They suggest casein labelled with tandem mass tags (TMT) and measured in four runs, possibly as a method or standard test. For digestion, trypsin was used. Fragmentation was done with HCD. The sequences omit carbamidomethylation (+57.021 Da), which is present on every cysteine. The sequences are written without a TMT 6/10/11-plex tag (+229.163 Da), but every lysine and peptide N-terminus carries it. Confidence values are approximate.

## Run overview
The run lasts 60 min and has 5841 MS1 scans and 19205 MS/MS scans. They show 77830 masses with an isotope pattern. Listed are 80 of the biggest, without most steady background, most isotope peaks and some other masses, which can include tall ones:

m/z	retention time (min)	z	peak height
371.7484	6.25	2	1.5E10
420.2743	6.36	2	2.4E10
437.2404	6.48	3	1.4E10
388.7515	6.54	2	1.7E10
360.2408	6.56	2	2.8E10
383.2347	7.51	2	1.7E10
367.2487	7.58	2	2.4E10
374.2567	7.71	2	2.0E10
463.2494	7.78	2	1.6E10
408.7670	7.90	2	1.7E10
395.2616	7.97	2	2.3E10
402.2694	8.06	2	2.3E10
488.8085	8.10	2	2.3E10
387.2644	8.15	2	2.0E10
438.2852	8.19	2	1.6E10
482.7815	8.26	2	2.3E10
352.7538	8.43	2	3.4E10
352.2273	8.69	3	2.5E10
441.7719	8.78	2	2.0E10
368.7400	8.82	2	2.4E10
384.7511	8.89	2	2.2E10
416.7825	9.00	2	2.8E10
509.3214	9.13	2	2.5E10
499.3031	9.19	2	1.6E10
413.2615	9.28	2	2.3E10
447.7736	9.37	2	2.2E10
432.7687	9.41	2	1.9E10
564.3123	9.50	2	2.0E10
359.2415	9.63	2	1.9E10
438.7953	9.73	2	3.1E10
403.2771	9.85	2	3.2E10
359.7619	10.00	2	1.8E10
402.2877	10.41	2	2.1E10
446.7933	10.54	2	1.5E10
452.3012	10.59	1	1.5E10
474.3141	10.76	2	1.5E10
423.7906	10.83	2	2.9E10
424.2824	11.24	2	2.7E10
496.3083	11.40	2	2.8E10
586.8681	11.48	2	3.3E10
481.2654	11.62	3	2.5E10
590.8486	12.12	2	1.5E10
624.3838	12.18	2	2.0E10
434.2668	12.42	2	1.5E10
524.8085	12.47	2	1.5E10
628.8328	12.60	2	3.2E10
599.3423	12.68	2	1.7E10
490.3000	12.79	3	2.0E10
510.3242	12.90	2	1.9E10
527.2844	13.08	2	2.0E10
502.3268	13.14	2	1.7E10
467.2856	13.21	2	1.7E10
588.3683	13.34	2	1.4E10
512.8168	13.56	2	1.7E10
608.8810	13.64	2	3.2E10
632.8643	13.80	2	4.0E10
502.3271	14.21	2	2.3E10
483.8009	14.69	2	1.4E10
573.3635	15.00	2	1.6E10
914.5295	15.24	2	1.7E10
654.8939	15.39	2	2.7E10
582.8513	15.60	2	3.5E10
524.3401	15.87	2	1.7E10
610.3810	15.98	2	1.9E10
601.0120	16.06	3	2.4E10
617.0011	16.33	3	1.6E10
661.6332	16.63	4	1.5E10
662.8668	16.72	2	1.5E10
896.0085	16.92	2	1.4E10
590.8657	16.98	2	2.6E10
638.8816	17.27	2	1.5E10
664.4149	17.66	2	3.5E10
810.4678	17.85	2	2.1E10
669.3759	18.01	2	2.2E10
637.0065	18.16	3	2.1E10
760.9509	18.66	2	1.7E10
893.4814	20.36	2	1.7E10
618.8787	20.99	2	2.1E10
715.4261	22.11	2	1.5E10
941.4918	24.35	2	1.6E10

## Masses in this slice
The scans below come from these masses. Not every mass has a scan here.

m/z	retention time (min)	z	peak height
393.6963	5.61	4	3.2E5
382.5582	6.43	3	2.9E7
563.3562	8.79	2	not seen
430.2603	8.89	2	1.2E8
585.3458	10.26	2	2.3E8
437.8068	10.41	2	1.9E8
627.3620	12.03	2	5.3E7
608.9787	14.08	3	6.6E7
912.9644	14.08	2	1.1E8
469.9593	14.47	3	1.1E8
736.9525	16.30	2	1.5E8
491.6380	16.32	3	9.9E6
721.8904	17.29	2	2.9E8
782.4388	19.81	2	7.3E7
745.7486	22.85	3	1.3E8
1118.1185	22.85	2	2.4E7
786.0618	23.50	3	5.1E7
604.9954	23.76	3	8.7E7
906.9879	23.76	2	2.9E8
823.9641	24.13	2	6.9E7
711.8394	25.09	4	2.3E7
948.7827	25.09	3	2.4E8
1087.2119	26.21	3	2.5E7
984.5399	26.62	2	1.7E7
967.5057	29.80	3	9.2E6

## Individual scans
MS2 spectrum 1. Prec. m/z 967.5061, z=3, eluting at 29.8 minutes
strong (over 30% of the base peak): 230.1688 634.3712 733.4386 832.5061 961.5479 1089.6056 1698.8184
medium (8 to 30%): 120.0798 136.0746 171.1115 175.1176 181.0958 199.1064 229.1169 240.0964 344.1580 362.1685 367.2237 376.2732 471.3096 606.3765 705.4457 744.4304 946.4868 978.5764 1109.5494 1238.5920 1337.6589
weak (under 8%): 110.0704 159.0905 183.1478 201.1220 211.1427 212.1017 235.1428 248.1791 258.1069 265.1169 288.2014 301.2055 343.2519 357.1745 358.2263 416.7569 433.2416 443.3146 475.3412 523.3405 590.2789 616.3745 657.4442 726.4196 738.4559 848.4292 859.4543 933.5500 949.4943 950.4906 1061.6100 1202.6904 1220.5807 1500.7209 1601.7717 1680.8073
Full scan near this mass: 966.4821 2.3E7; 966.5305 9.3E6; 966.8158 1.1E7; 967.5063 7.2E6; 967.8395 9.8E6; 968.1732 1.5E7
What it could be:
1. GALYVVEQIPTYVEYSDQTNILR - high, 99%
Assignments: [(136.07, "Imm-Y"), (171.11, "internal PT-CO"), (175.12, "y1+"), (181.10, "internal PT-H2O"), (183.15, "internal IP-CO"), (199.11, "internal PT"), (201.12, "internal VE-CO"), (211.14, "internal IP"), (229.12, "internal VE"), (230.17, "tag ion"), (240.10, "internal EQ-H2O"), (258.11, "internal EQ"), (265.12, "internal TY"), (288.20, "y2+"), (344.16, "internal PTY-H2O"), (357.17, "internal VEQ"), (358.23, "b2+"), (362.17, "internal PTY"), (443.31, "a3+"), (471.31, "b3+"), (590.28, "internal PTYVE"), (606.38, "a4+"), (616.37, "y5+"), (634.37, "b4+"), (705.45, "a5+"), (726.42, "y6-H2O+"), (733.44, "b5+"), (744.43, "y6+"), (832.51, "b6+"), (848.43, "y21+++"), (859.45, "y7+"), (933.55, "a7+"), (946.49, "y8+"), (961.55, "b7+"), (1061.61, "a8+"), (1089.61, "b8+"), (1109.55, "y9+"), (1202.69, "b9+"), (1220.58, "y10-H2O+"), (1238.59, "y10+"), (1337.66, "y11+"), (1500.72, "y12+"), (1601.77, "y13+"), (1680.81, "y14-H2O+"), (1698.82, "y14+")]

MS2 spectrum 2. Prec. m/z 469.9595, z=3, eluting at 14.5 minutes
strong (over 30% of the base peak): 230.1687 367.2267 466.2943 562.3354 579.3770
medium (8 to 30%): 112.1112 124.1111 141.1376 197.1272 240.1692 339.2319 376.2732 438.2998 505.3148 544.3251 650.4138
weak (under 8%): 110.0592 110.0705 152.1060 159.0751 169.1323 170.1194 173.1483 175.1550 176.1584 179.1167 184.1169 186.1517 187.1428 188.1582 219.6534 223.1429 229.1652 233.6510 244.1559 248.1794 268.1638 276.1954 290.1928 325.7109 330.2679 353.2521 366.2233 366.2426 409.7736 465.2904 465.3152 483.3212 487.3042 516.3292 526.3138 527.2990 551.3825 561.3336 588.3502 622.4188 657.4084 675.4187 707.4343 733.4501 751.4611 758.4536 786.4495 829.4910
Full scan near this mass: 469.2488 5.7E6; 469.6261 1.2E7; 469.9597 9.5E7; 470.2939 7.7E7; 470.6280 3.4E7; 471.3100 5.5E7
What it could be:
1. HVLATLGE(-h2o)K - low, 50%
2. HVLAT(-h2o)LGEK - very low, 20%
Assignments (best match): [(110.07, "Imm-H"), (184.12, "b1++"), (230.17, "tag ion"), (233.65, "b2++"), (244.16, "y2++"), (290.19, "b3++"), (325.71, "b4++"), (339.23, "a1+"), (367.23, "b1+"), (376.27, "y1+"), (438.30, "a2+"), (466.29, "b2+"), (487.30, "y2+"), (526.31, "y3-H2O+"), (527.30, "y3-NH3+"), (544.33, "y3+"), (551.38, "a3+"), (579.38, "b3+"), (622.42, "a4+"), (650.41, "b4+"), (657.41, "y4+"), (733.45, "b5-H2O+"), (751.46, "b5+"), (758.45, "y5+"), (829.49, "y6+")]

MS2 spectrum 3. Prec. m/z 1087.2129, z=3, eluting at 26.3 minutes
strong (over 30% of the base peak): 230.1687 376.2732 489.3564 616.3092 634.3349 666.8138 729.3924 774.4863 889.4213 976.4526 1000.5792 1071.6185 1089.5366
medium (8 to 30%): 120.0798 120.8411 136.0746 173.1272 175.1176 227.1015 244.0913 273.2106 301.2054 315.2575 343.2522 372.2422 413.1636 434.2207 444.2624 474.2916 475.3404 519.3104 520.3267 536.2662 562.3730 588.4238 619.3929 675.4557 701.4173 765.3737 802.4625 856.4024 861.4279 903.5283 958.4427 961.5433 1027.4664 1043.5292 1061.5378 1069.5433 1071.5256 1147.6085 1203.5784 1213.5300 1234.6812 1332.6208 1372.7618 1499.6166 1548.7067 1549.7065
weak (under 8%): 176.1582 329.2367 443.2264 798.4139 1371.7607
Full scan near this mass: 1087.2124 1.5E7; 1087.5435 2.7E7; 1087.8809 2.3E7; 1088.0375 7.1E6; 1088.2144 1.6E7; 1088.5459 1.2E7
What it could be:
1. VDGDICSLNEFSITGSTYAPEGEVLK - high, 99%
Assignments: [(120.08, "Imm-F"), (136.07, "Imm-Y"), (227.10, "internal PE"), (230.17, "tag ion"), (244.09, "internal NE"), (329.24, "b1+"), (376.27, "y1+"), (413.16, "internal PEGE"), (444.26, "b2+"), (489.36, "y2+"), (588.42, "y3+"), (616.31, "b4+"), (729.39, "b5+"), (774.49, "y5+"), (861.43, "a6+"), (889.42, "b6+"), (903.53, "y6+"), (958.44, "b7-H2O+"), (976.45, "b7+"), (1000.58, "y7+"), (1061.54, "a8+"), (1071.53, "b8-H2O+"), (1071.62, "y8+"), (1089.54, "b8+"), (1203.58, "b9+"), (1234.68, "y9+"), (1332.62, "b10+"), (1548.71, "b12-H2O+"), (1549.71, "b12-H2O+ iso1")]

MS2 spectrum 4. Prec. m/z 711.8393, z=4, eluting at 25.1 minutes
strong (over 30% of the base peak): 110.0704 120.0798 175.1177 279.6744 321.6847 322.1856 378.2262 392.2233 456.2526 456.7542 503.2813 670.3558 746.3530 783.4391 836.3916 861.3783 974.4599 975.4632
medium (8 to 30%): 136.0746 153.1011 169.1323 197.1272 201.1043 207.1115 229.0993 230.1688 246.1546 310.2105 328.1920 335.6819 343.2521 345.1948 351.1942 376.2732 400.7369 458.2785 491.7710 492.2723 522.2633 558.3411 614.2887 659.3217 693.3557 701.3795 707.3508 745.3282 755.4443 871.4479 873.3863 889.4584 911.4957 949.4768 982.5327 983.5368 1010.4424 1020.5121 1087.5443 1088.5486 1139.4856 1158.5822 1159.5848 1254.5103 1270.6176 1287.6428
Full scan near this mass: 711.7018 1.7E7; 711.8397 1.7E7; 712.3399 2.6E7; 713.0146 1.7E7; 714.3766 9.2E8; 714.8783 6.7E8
What it could be:
1. LCPTTSFLVDNLDEHQMYEFR - high, 99%
Assignments: [(110.07, "Imm-H"), (120.08, "Imm-F"), (136.07, "Imm-Y"), (175.12, "y1+"), (230.17, "tag ion"), (322.19, "y2+"), (343.25, "b1+"), (503.28, "b2+"), (614.29, "y4+"), (701.38, "b4+"), (745.33, "y5+"), (871.45, "b6-H2O+"), (873.39, "y6+"), (889.46, "b6+"), (1010.44, "y7+"), (1139.49, "y8+"), (1254.51, "y9+")]

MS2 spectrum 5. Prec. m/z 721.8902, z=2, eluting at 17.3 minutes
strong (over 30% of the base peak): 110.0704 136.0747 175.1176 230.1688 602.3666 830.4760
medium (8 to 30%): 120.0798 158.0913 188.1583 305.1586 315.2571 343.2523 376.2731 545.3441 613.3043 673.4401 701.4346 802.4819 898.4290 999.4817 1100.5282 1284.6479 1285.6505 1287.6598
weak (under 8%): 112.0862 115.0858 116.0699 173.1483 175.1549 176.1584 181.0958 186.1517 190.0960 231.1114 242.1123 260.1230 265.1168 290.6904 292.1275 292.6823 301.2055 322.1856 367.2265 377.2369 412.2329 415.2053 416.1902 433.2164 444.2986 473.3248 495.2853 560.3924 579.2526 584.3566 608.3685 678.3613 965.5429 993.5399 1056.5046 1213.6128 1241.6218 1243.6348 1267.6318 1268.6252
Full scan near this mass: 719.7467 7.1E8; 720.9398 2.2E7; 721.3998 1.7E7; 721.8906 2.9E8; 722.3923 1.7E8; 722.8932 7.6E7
What it could be:
1. LTTGVEYQFR - high, 99%
Assignments: [(112.09, "Imm-R-NH3"), (120.08, "Imm-F"), (136.07, "Imm-Y"), (158.09, "y1-NH3+"), (175.12, "y1+"), (230.17, "tag ion"), (242.11, "internal TTG-H2O"), (260.12, "internal TTG"), (292.13, "internal YQ"), (305.16, "y2-NH3+"), (315.26, "a1+"), (322.19, "y2+"), (343.25, "b1+"), (433.22, "y3-NH3+"), (444.30, "b2+"), (545.34, "b3+"), (584.36, "b4-H2O+"), (602.37, "b4+"), (613.30, "y4+"), (673.44, "a5+"), (701.43, "b5+"), (802.48, "a6+"), (830.48, "b6+"), (898.43, "y7+"), (965.54, "a7+"), (993.54, "b7+"), (999.48, "y8+"), (1100.53, "y9+")]

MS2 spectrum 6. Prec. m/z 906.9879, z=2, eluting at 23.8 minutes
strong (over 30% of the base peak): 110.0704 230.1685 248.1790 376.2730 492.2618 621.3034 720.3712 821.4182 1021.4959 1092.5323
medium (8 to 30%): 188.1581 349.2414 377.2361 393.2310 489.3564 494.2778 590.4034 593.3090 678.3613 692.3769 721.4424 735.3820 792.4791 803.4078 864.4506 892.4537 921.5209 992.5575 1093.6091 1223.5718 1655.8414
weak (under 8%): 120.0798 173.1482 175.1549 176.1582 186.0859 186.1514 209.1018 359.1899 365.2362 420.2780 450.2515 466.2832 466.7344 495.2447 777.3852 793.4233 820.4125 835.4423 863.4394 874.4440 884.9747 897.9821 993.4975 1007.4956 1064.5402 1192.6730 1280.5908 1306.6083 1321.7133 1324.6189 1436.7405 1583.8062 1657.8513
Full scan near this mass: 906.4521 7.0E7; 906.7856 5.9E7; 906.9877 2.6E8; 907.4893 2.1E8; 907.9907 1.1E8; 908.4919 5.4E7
What it could be:
1. FDEVTAEAMTLK - high, 99%
Assignments: [(120.08, "Imm-F"), (230.17, "tag ion"), (349.24, "a1+"), (376.27, "y1+"), (377.24, "b1+"), (489.36, "y2+"), (492.26, "b2+"), (590.40, "y3+"), (593.31, "a3+"), (621.30, "b3+"), (692.38, "a4+"), (720.37, "b4+"), (721.44, "y4+"), (792.48, "y5+"), (793.42, "a5+"), (803.41, "b5-H2O+"), (821.42, "b5+"), (874.44, "b6-H2O+"), (892.45, "b6+"), (897.98, "parent-H2O++"), (921.52, "y6+"), (992.56, "y7+"), (993.50, "a7+"), (1021.50, "b7+"), (1064.54, "a8+"), (1092.53, "b8+"), (1093.61, "y8+"), (1192.67, "y9+"), (1223.57, "b9+"), (1306.61, "b10-H2O+"), (1321.71, "y10+"), (1324.62, "b10+"), (1436.74, "y11+")]

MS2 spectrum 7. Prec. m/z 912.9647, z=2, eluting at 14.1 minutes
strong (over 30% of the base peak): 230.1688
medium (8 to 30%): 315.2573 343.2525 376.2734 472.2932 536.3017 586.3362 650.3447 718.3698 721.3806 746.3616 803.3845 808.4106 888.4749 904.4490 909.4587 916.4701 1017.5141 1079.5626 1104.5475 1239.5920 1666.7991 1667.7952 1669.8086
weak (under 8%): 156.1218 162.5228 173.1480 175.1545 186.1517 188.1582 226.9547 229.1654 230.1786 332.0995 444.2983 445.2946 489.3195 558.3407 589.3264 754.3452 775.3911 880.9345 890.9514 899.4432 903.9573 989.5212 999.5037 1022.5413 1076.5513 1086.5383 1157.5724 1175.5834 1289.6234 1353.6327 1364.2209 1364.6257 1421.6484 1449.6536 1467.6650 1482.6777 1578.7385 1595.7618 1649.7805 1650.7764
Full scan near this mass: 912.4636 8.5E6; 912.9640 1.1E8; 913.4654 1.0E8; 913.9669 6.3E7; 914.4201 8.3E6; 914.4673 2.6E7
What it could be:
1. LENCGITSANCK - high, 99%
Assignments: [(230.17, "tag ion"), (315.26, "a1+"), (332.10, "internal NCG"), (343.25, "b1+"), (376.27, "y1+"), (444.30, "a2+"), (472.29, "b2+"), (536.30, "y2+"), (558.34, "a3+"), (586.34, "b3+"), (650.34, "y3+"), (718.37, "a4+"), (721.38, "y4+"), (746.36, "b4+"), (775.39, "a5+"), (803.38, "b5+"), (808.41, "y5+"), (888.47, "a6+"), (899.44, "b6-NH3+"), (903.96, "parent-H2O++"), (904.45, "parent-NH3++"), (909.46, "y6+"), (916.47, "b6+"), (989.52, "a7+"), (999.50, "b7-H2O+"), (1017.51, "b7+"), (1022.54, "y7+"), (1076.55, "a8+"), (1079.56, "y8+"), (1086.54, "b8-H2O+"), (1104.55, "b8+"), (1157.57, "b9-H2O+"), (1175.58, "b9+"), (1239.59, "y9+"), (1289.62, "b10+"), (1353.63, "y10+"), (1449.65, "b11+"), (1482.68, "y11+")]

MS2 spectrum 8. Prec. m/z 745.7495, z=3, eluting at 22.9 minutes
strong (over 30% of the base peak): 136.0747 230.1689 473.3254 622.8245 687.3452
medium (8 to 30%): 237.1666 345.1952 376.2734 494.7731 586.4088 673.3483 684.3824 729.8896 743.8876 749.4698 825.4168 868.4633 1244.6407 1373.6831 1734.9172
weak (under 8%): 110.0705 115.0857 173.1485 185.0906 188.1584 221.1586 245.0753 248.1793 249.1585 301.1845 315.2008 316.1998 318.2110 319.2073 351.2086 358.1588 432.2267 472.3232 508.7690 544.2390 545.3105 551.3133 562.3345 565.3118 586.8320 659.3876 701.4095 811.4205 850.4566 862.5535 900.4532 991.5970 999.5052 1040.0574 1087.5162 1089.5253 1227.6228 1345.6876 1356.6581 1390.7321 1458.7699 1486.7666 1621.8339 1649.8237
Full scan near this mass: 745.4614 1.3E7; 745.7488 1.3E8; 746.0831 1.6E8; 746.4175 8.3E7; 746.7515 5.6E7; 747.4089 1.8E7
What it could be:
1. DSLRPSMIDELYLPK - high, 99%
Assignments: [(136.07, "Imm-Y"), (185.09, "internal PS"), (230.17, "tag ion"), (237.17, "y2++"), (245.08, "internal DE"), (345.20, "b1+"), (351.21, "b4++"), (358.16, "internal IDE"), (376.27, "y1+"), (432.23, "b2+"), (473.33, "y2+"), (508.77, "b7++"), (544.24, "internal PSMID"), (545.31, "b3+"), (565.31, "b8++"), (586.41, "y3+"), (622.82, "b9++"), (684.38, "b4-NH3+"), (687.35, "b10++"), (701.41, "b4+"), (743.89, "b11++"), (749.47, "y4+"), (825.42, "b12++"), (862.55, "y5+"), (868.46, "b6-NH3+"), (991.60, "y6+"), (999.51, "b7-NH3+"), (1227.62, "b9-NH3+"), (1244.64, "b9+"), (1345.69, "a10+"), (1356.66, "b10-NH3+"), (1373.68, "b10+"), (1458.77, "a11+"), (1486.77, "b11+"), (1621.83, "a12+"), (1649.82, "b12+")]

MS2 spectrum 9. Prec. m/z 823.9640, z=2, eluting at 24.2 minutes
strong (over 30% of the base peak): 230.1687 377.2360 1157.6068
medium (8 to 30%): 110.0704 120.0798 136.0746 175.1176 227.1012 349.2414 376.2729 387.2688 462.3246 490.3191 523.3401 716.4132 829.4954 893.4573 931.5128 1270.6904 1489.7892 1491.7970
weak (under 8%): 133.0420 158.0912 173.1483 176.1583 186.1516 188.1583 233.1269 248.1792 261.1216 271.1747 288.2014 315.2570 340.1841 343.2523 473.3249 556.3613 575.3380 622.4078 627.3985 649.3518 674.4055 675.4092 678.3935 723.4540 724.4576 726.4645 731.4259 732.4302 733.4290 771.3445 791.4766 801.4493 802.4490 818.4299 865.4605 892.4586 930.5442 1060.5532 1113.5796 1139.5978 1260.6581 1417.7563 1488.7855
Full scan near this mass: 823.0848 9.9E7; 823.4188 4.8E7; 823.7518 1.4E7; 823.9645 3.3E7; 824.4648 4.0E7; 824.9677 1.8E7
What it could be:
1. FIPEITTNDVLR - high, 99%
Assignments: [(120.08, "Imm-F"), (158.09, "y1-NH3+"), (175.12, "y1+"), (227.10, "internal PE"), (230.17, "tag ion"), (271.17, "y2-NH3+"), (288.20, "y2+"), (340.18, "internal IPE"), (349.24, "a1+"), (377.24, "b1+"), (387.27, "y3+"), (462.32, "a2+"), (490.32, "b2+"), (716.41, "b4+"), (818.43, "y7+"), (829.50, "b5+"), (930.54, "b6+"), (931.51, "y8+"), (1060.55, "y9+"), (1139.60, "y10-H2O+"), (1157.61, "y10+"), (1260.66, "b9+"), (1270.69, "y11+")]

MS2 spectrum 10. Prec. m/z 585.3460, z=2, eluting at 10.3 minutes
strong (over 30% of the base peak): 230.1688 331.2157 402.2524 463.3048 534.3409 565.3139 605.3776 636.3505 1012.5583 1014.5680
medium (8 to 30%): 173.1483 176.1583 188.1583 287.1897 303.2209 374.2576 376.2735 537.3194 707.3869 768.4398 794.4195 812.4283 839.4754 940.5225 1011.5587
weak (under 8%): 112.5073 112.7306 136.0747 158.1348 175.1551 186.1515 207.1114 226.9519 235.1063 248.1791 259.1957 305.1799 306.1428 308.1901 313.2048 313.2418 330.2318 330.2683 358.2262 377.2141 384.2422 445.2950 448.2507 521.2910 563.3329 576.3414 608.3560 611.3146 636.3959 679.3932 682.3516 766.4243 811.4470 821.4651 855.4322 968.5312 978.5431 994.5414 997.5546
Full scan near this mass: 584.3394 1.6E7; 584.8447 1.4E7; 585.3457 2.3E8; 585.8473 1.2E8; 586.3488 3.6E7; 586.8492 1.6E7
What it could be:
1. TAYAASK - high, 99%
Assignments: [(136.07, "Imm-Y"), (207.11, "internal AY-CO"), (230.17, "tag ion"), (235.11, "internal AY"), (303.22, "a1+"), (306.14, "internal AYA"), (331.22, "b1+"), (374.26, "a2+"), (376.27, "y1+"), (384.24, "b2-H2O+"), (402.25, "b2+"), (445.30, "y2-H2O+"), (463.30, "y2+"), (534.34, "y3+"), (537.32, "a3+"), (565.31, "b3+"), (576.34, "parent-H2O++"), (605.38, "y4+"), (608.36, "a4+"), (636.35, "b4+"), (679.39, "a5+"), (707.39, "b5+"), (766.42, "a6+"), (768.44, "y5+"), (794.42, "b6+"), (821.47, "y6-H2O+"), (839.48, "y6+")]

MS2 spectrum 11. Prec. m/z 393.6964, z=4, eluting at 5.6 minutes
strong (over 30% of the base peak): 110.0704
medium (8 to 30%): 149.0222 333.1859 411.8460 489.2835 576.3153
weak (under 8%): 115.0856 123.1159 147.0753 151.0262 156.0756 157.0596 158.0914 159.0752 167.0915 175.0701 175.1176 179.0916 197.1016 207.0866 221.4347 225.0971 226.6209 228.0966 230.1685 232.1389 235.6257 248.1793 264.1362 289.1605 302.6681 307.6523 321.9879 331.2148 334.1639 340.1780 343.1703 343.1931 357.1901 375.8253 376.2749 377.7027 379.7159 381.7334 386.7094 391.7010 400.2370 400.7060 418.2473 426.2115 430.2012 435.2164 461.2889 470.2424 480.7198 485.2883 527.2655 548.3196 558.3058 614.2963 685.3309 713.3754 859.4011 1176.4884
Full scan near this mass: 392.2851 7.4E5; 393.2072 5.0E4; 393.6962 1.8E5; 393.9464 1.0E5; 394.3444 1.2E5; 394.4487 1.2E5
What it could be:
1. TSASHSSASGHTGR - high, 99%
Assignments: [(110.07, "Imm-H"), (147.08, "internal SS-CO"), (157.06, "internal SS-H2O"), (158.09, "y1-NH3+"), (159.08, "internal SA"), (175.07, "internal SS"), (175.12, "y1+"), (197.10, "internal SH-CO"), (207.09, "internal SH-H2O"), (225.10, "internal SH"), (226.62, "y4-H2O++"), (230.17, "tag ion"), (232.14, "y2+"), (235.63, "y4++"), (264.14, "y5++"), (307.65, "y6++"), (331.21, "b1+"), (333.19, "y3+"), (334.16, "y7-H2O++"), (343.17, "y7++"), (357.19, "b5++"), (391.70, "b6-H2O++"), (400.24, "b2-H2O+"), (400.71, "b6++"), (418.25, "b2+"), (430.20, "y9++"), (435.22, "b7-H2O++"), (461.29, "a3+"), (470.24, "y4+"), (489.28, "b3+"), (527.27, "y5+"), (548.32, "a4+"), (558.31, "b4-H2O+"), (576.32, "b4+"), (614.30, "y6+"), (685.33, "y7+"), (713.38, "b5+"), (859.40, "y9+")]

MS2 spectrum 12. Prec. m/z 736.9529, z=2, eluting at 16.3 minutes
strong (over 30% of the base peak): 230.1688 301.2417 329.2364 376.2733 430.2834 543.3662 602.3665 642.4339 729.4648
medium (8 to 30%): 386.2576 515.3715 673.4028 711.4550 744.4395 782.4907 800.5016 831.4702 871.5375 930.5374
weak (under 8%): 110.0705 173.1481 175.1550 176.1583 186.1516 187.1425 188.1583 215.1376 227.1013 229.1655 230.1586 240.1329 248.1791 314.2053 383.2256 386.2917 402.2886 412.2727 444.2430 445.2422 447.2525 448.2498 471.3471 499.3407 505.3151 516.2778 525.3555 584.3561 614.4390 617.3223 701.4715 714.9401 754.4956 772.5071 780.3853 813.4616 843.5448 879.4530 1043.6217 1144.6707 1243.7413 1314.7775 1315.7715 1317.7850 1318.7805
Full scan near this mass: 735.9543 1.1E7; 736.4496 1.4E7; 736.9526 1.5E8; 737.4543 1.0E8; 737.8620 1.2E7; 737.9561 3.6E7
What it could be:
1. VTLVSAAPEK - high, 99%
Assignments: [(187.14, "internal TL-CO"), (215.14, "internal TL"), (227.10, "internal PE"), (230.17, "tag ion"), (240.13, "internal AAP"), (301.24, "a1+"), (314.21, "internal TLV"), (329.24, "b1+"), (376.27, "y1+"), (402.29, "a2+"), (412.27, "b2-H2O+"), (430.28, "b2+"), (505.32, "y2+"), (515.37, "a3+"), (525.36, "b3-H2O+"), (543.37, "b3+"), (584.36, "y3-H2O+"), (602.37, "y3+"), (614.44, "a4+"), (642.43, "b4+"), (673.40, "y4+"), (701.47, "a5+"), (711.46, "b5-H2O+"), (729.46, "b5+"), (744.44, "y5+"), (772.51, "a6+"), (782.49, "b6-H2O+"), (800.50, "b6+"), (813.46, "y6-H2O+"), (831.47, "y6+"), (843.54, "a7+"), (871.54, "b7+"), (930.54, "y7+"), (1043.62, "y8+"), (1144.67, "y9+")]

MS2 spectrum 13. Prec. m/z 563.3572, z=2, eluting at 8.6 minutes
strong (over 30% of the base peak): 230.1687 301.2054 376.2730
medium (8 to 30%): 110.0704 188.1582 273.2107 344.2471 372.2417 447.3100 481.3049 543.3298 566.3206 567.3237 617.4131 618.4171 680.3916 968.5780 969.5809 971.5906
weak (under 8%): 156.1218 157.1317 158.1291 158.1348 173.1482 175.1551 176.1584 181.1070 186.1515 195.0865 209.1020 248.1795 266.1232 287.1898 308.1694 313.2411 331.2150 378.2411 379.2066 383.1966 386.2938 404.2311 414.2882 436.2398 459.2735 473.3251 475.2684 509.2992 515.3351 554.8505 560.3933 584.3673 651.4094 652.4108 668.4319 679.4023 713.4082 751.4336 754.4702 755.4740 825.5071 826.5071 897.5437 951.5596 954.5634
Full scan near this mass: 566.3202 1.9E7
What it could be:
1. AAHGLAK - high, 99%
Assignments: [(110.07, "Imm-H"), (181.11, "internal AH-CO"), (195.09, "internal HG"), (209.10, "internal AH"), (230.17, "tag ion"), (266.12, "internal AHG"), (273.21, "a1+"), (301.21, "b1+"), (308.17, "internal HGL"), (344.25, "a2+"), (372.24, "b2+"), (376.27, "y1+"), (379.21, "internal AHGL"), (447.31, "y2+"), (481.30, "a3+"), (509.30, "b3+"), (560.39, "y3+"), (566.32, "b4+"), (617.41, "y4+"), (651.41, "a5+"), (679.40, "b5+"), (754.47, "y5+"), (825.51, "y6+")]

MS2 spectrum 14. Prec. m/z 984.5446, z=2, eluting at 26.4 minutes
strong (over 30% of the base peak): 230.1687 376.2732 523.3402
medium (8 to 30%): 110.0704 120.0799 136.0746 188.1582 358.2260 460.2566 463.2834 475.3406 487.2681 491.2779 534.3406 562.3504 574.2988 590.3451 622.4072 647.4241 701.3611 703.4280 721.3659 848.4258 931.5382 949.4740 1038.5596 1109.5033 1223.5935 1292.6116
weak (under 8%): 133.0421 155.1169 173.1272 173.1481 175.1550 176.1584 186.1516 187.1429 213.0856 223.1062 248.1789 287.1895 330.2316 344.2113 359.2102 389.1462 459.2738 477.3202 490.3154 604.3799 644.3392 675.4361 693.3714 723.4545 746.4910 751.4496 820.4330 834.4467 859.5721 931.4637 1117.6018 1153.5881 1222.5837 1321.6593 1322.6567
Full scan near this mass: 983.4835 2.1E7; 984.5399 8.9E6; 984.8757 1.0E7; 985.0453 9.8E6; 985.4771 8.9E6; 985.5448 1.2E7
What it could be:
1. QESFLCDLVIGTK - high, 99%
Assignments: [(120.08, "Imm-F"), (133.04, "Imm-C(cam)"), (230.17, "tag ion"), (330.23, "a1+"), (358.23, "b1+"), (376.27, "y1+"), (389.15, "internal LCD"), (459.27, "a2+"), (477.32, "y2+"), (487.27, "b2+"), (534.34, "y3+"), (574.30, "b3+"), (647.42, "y4+"), (693.37, "a4+"), (721.37, "b4+"), (746.49, "y5+"), (834.45, "b5+"), (859.57, "y6+"), (1109.50, "b7+"), (1117.60, "y8-NH3+"), (1222.58, "b8+"), (1321.66, "b9+"), (1322.66, "b9+ iso1")]

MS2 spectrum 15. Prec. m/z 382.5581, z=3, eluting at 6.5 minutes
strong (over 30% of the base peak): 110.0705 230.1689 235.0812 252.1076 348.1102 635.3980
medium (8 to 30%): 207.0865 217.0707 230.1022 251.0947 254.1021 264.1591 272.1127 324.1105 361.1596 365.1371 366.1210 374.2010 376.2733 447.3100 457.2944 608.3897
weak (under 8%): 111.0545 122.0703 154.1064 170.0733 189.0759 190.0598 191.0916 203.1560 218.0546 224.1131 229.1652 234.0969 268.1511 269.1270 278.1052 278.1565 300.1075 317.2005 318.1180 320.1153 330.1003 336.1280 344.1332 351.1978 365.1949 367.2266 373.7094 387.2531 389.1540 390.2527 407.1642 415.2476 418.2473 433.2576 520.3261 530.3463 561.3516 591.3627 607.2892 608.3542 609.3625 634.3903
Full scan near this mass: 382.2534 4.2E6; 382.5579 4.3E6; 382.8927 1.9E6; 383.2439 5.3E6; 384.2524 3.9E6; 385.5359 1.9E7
What it could be:
1. STHAGSK - fairly high, 95%
Assignments: [(110.07, "Imm-H"), (230.17, "tag ion"), (278.16, "b3++"), (317.20, "b1+"), (376.27, "y1+"), (390.25, "a2+"), (418.25, "b2+"), (520.33, "y3+"), (591.36, "y4+")]

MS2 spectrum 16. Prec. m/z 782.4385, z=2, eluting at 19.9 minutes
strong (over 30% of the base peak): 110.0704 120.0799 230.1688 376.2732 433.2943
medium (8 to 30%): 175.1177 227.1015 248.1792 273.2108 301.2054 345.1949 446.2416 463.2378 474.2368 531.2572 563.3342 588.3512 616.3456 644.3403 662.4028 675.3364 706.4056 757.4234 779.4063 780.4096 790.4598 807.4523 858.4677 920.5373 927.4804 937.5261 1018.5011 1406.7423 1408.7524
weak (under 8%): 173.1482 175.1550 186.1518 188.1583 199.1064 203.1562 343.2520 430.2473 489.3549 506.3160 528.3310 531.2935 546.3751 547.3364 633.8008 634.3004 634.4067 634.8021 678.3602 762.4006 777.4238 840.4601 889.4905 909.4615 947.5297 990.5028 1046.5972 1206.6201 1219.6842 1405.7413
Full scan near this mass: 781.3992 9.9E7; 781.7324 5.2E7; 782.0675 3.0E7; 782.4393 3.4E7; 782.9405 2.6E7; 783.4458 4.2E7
What it could be:
1. DEGILTCIGK - high, 99%
Assignments: [(230.17, "tag ion"), (345.19, "b1+"), (376.27, "y1+"), (433.29, "y2+"), (446.24, "a2+"), (474.24, "b2+"), (531.26, "b3+"), (546.38, "y3+"), (616.35, "a4+"), (644.34, "b4+"), (706.41, "y4+"), (757.42, "b5+"), (807.45, "y5+"), (840.46, "b6-H2O+"), (858.47, "b6+"), (920.54, "y6+"), (990.50, "a7+"), (1018.50, "b7+"), (1219.68, "y9+")]

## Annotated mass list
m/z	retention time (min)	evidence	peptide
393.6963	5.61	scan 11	TSASHSSASGHTGR
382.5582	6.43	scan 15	STHAGSK
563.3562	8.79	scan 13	AAHGLAK
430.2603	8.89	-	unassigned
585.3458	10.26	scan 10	TAYAASK
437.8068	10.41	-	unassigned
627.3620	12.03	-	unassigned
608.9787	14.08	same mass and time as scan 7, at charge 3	LENCGITSANCK
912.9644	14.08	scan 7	LENCGITSANCK
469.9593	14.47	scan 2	HVLATLGE(-h2o)K (uncertain)
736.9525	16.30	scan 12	VTLVSAAPEK
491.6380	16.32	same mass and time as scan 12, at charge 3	VTLVSAAPEK
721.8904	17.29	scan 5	LTTGVEYQFR
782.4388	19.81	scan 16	DEGILTCIGK
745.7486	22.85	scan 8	DSLRPSMIDELYLPK
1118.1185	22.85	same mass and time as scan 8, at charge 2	DSLRPSMIDELYLPK
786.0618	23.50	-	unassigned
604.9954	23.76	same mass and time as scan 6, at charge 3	FDEVTAEAMTLK
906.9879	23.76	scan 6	FDEVTAEAMTLK
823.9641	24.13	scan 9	FIPEITTNDVLR
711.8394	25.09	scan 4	LCPTTSFLVDNLDEHQMYEFR
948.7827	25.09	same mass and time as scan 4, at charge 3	LCPTTSFLVDNLDEHQMYEFR
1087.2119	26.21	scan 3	VDGDICSLNEFSITGSTYAPEGEVLK
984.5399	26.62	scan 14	QESFLCDLVIGTK
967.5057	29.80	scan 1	GALYVVEQIPTYVEYSDQTNILR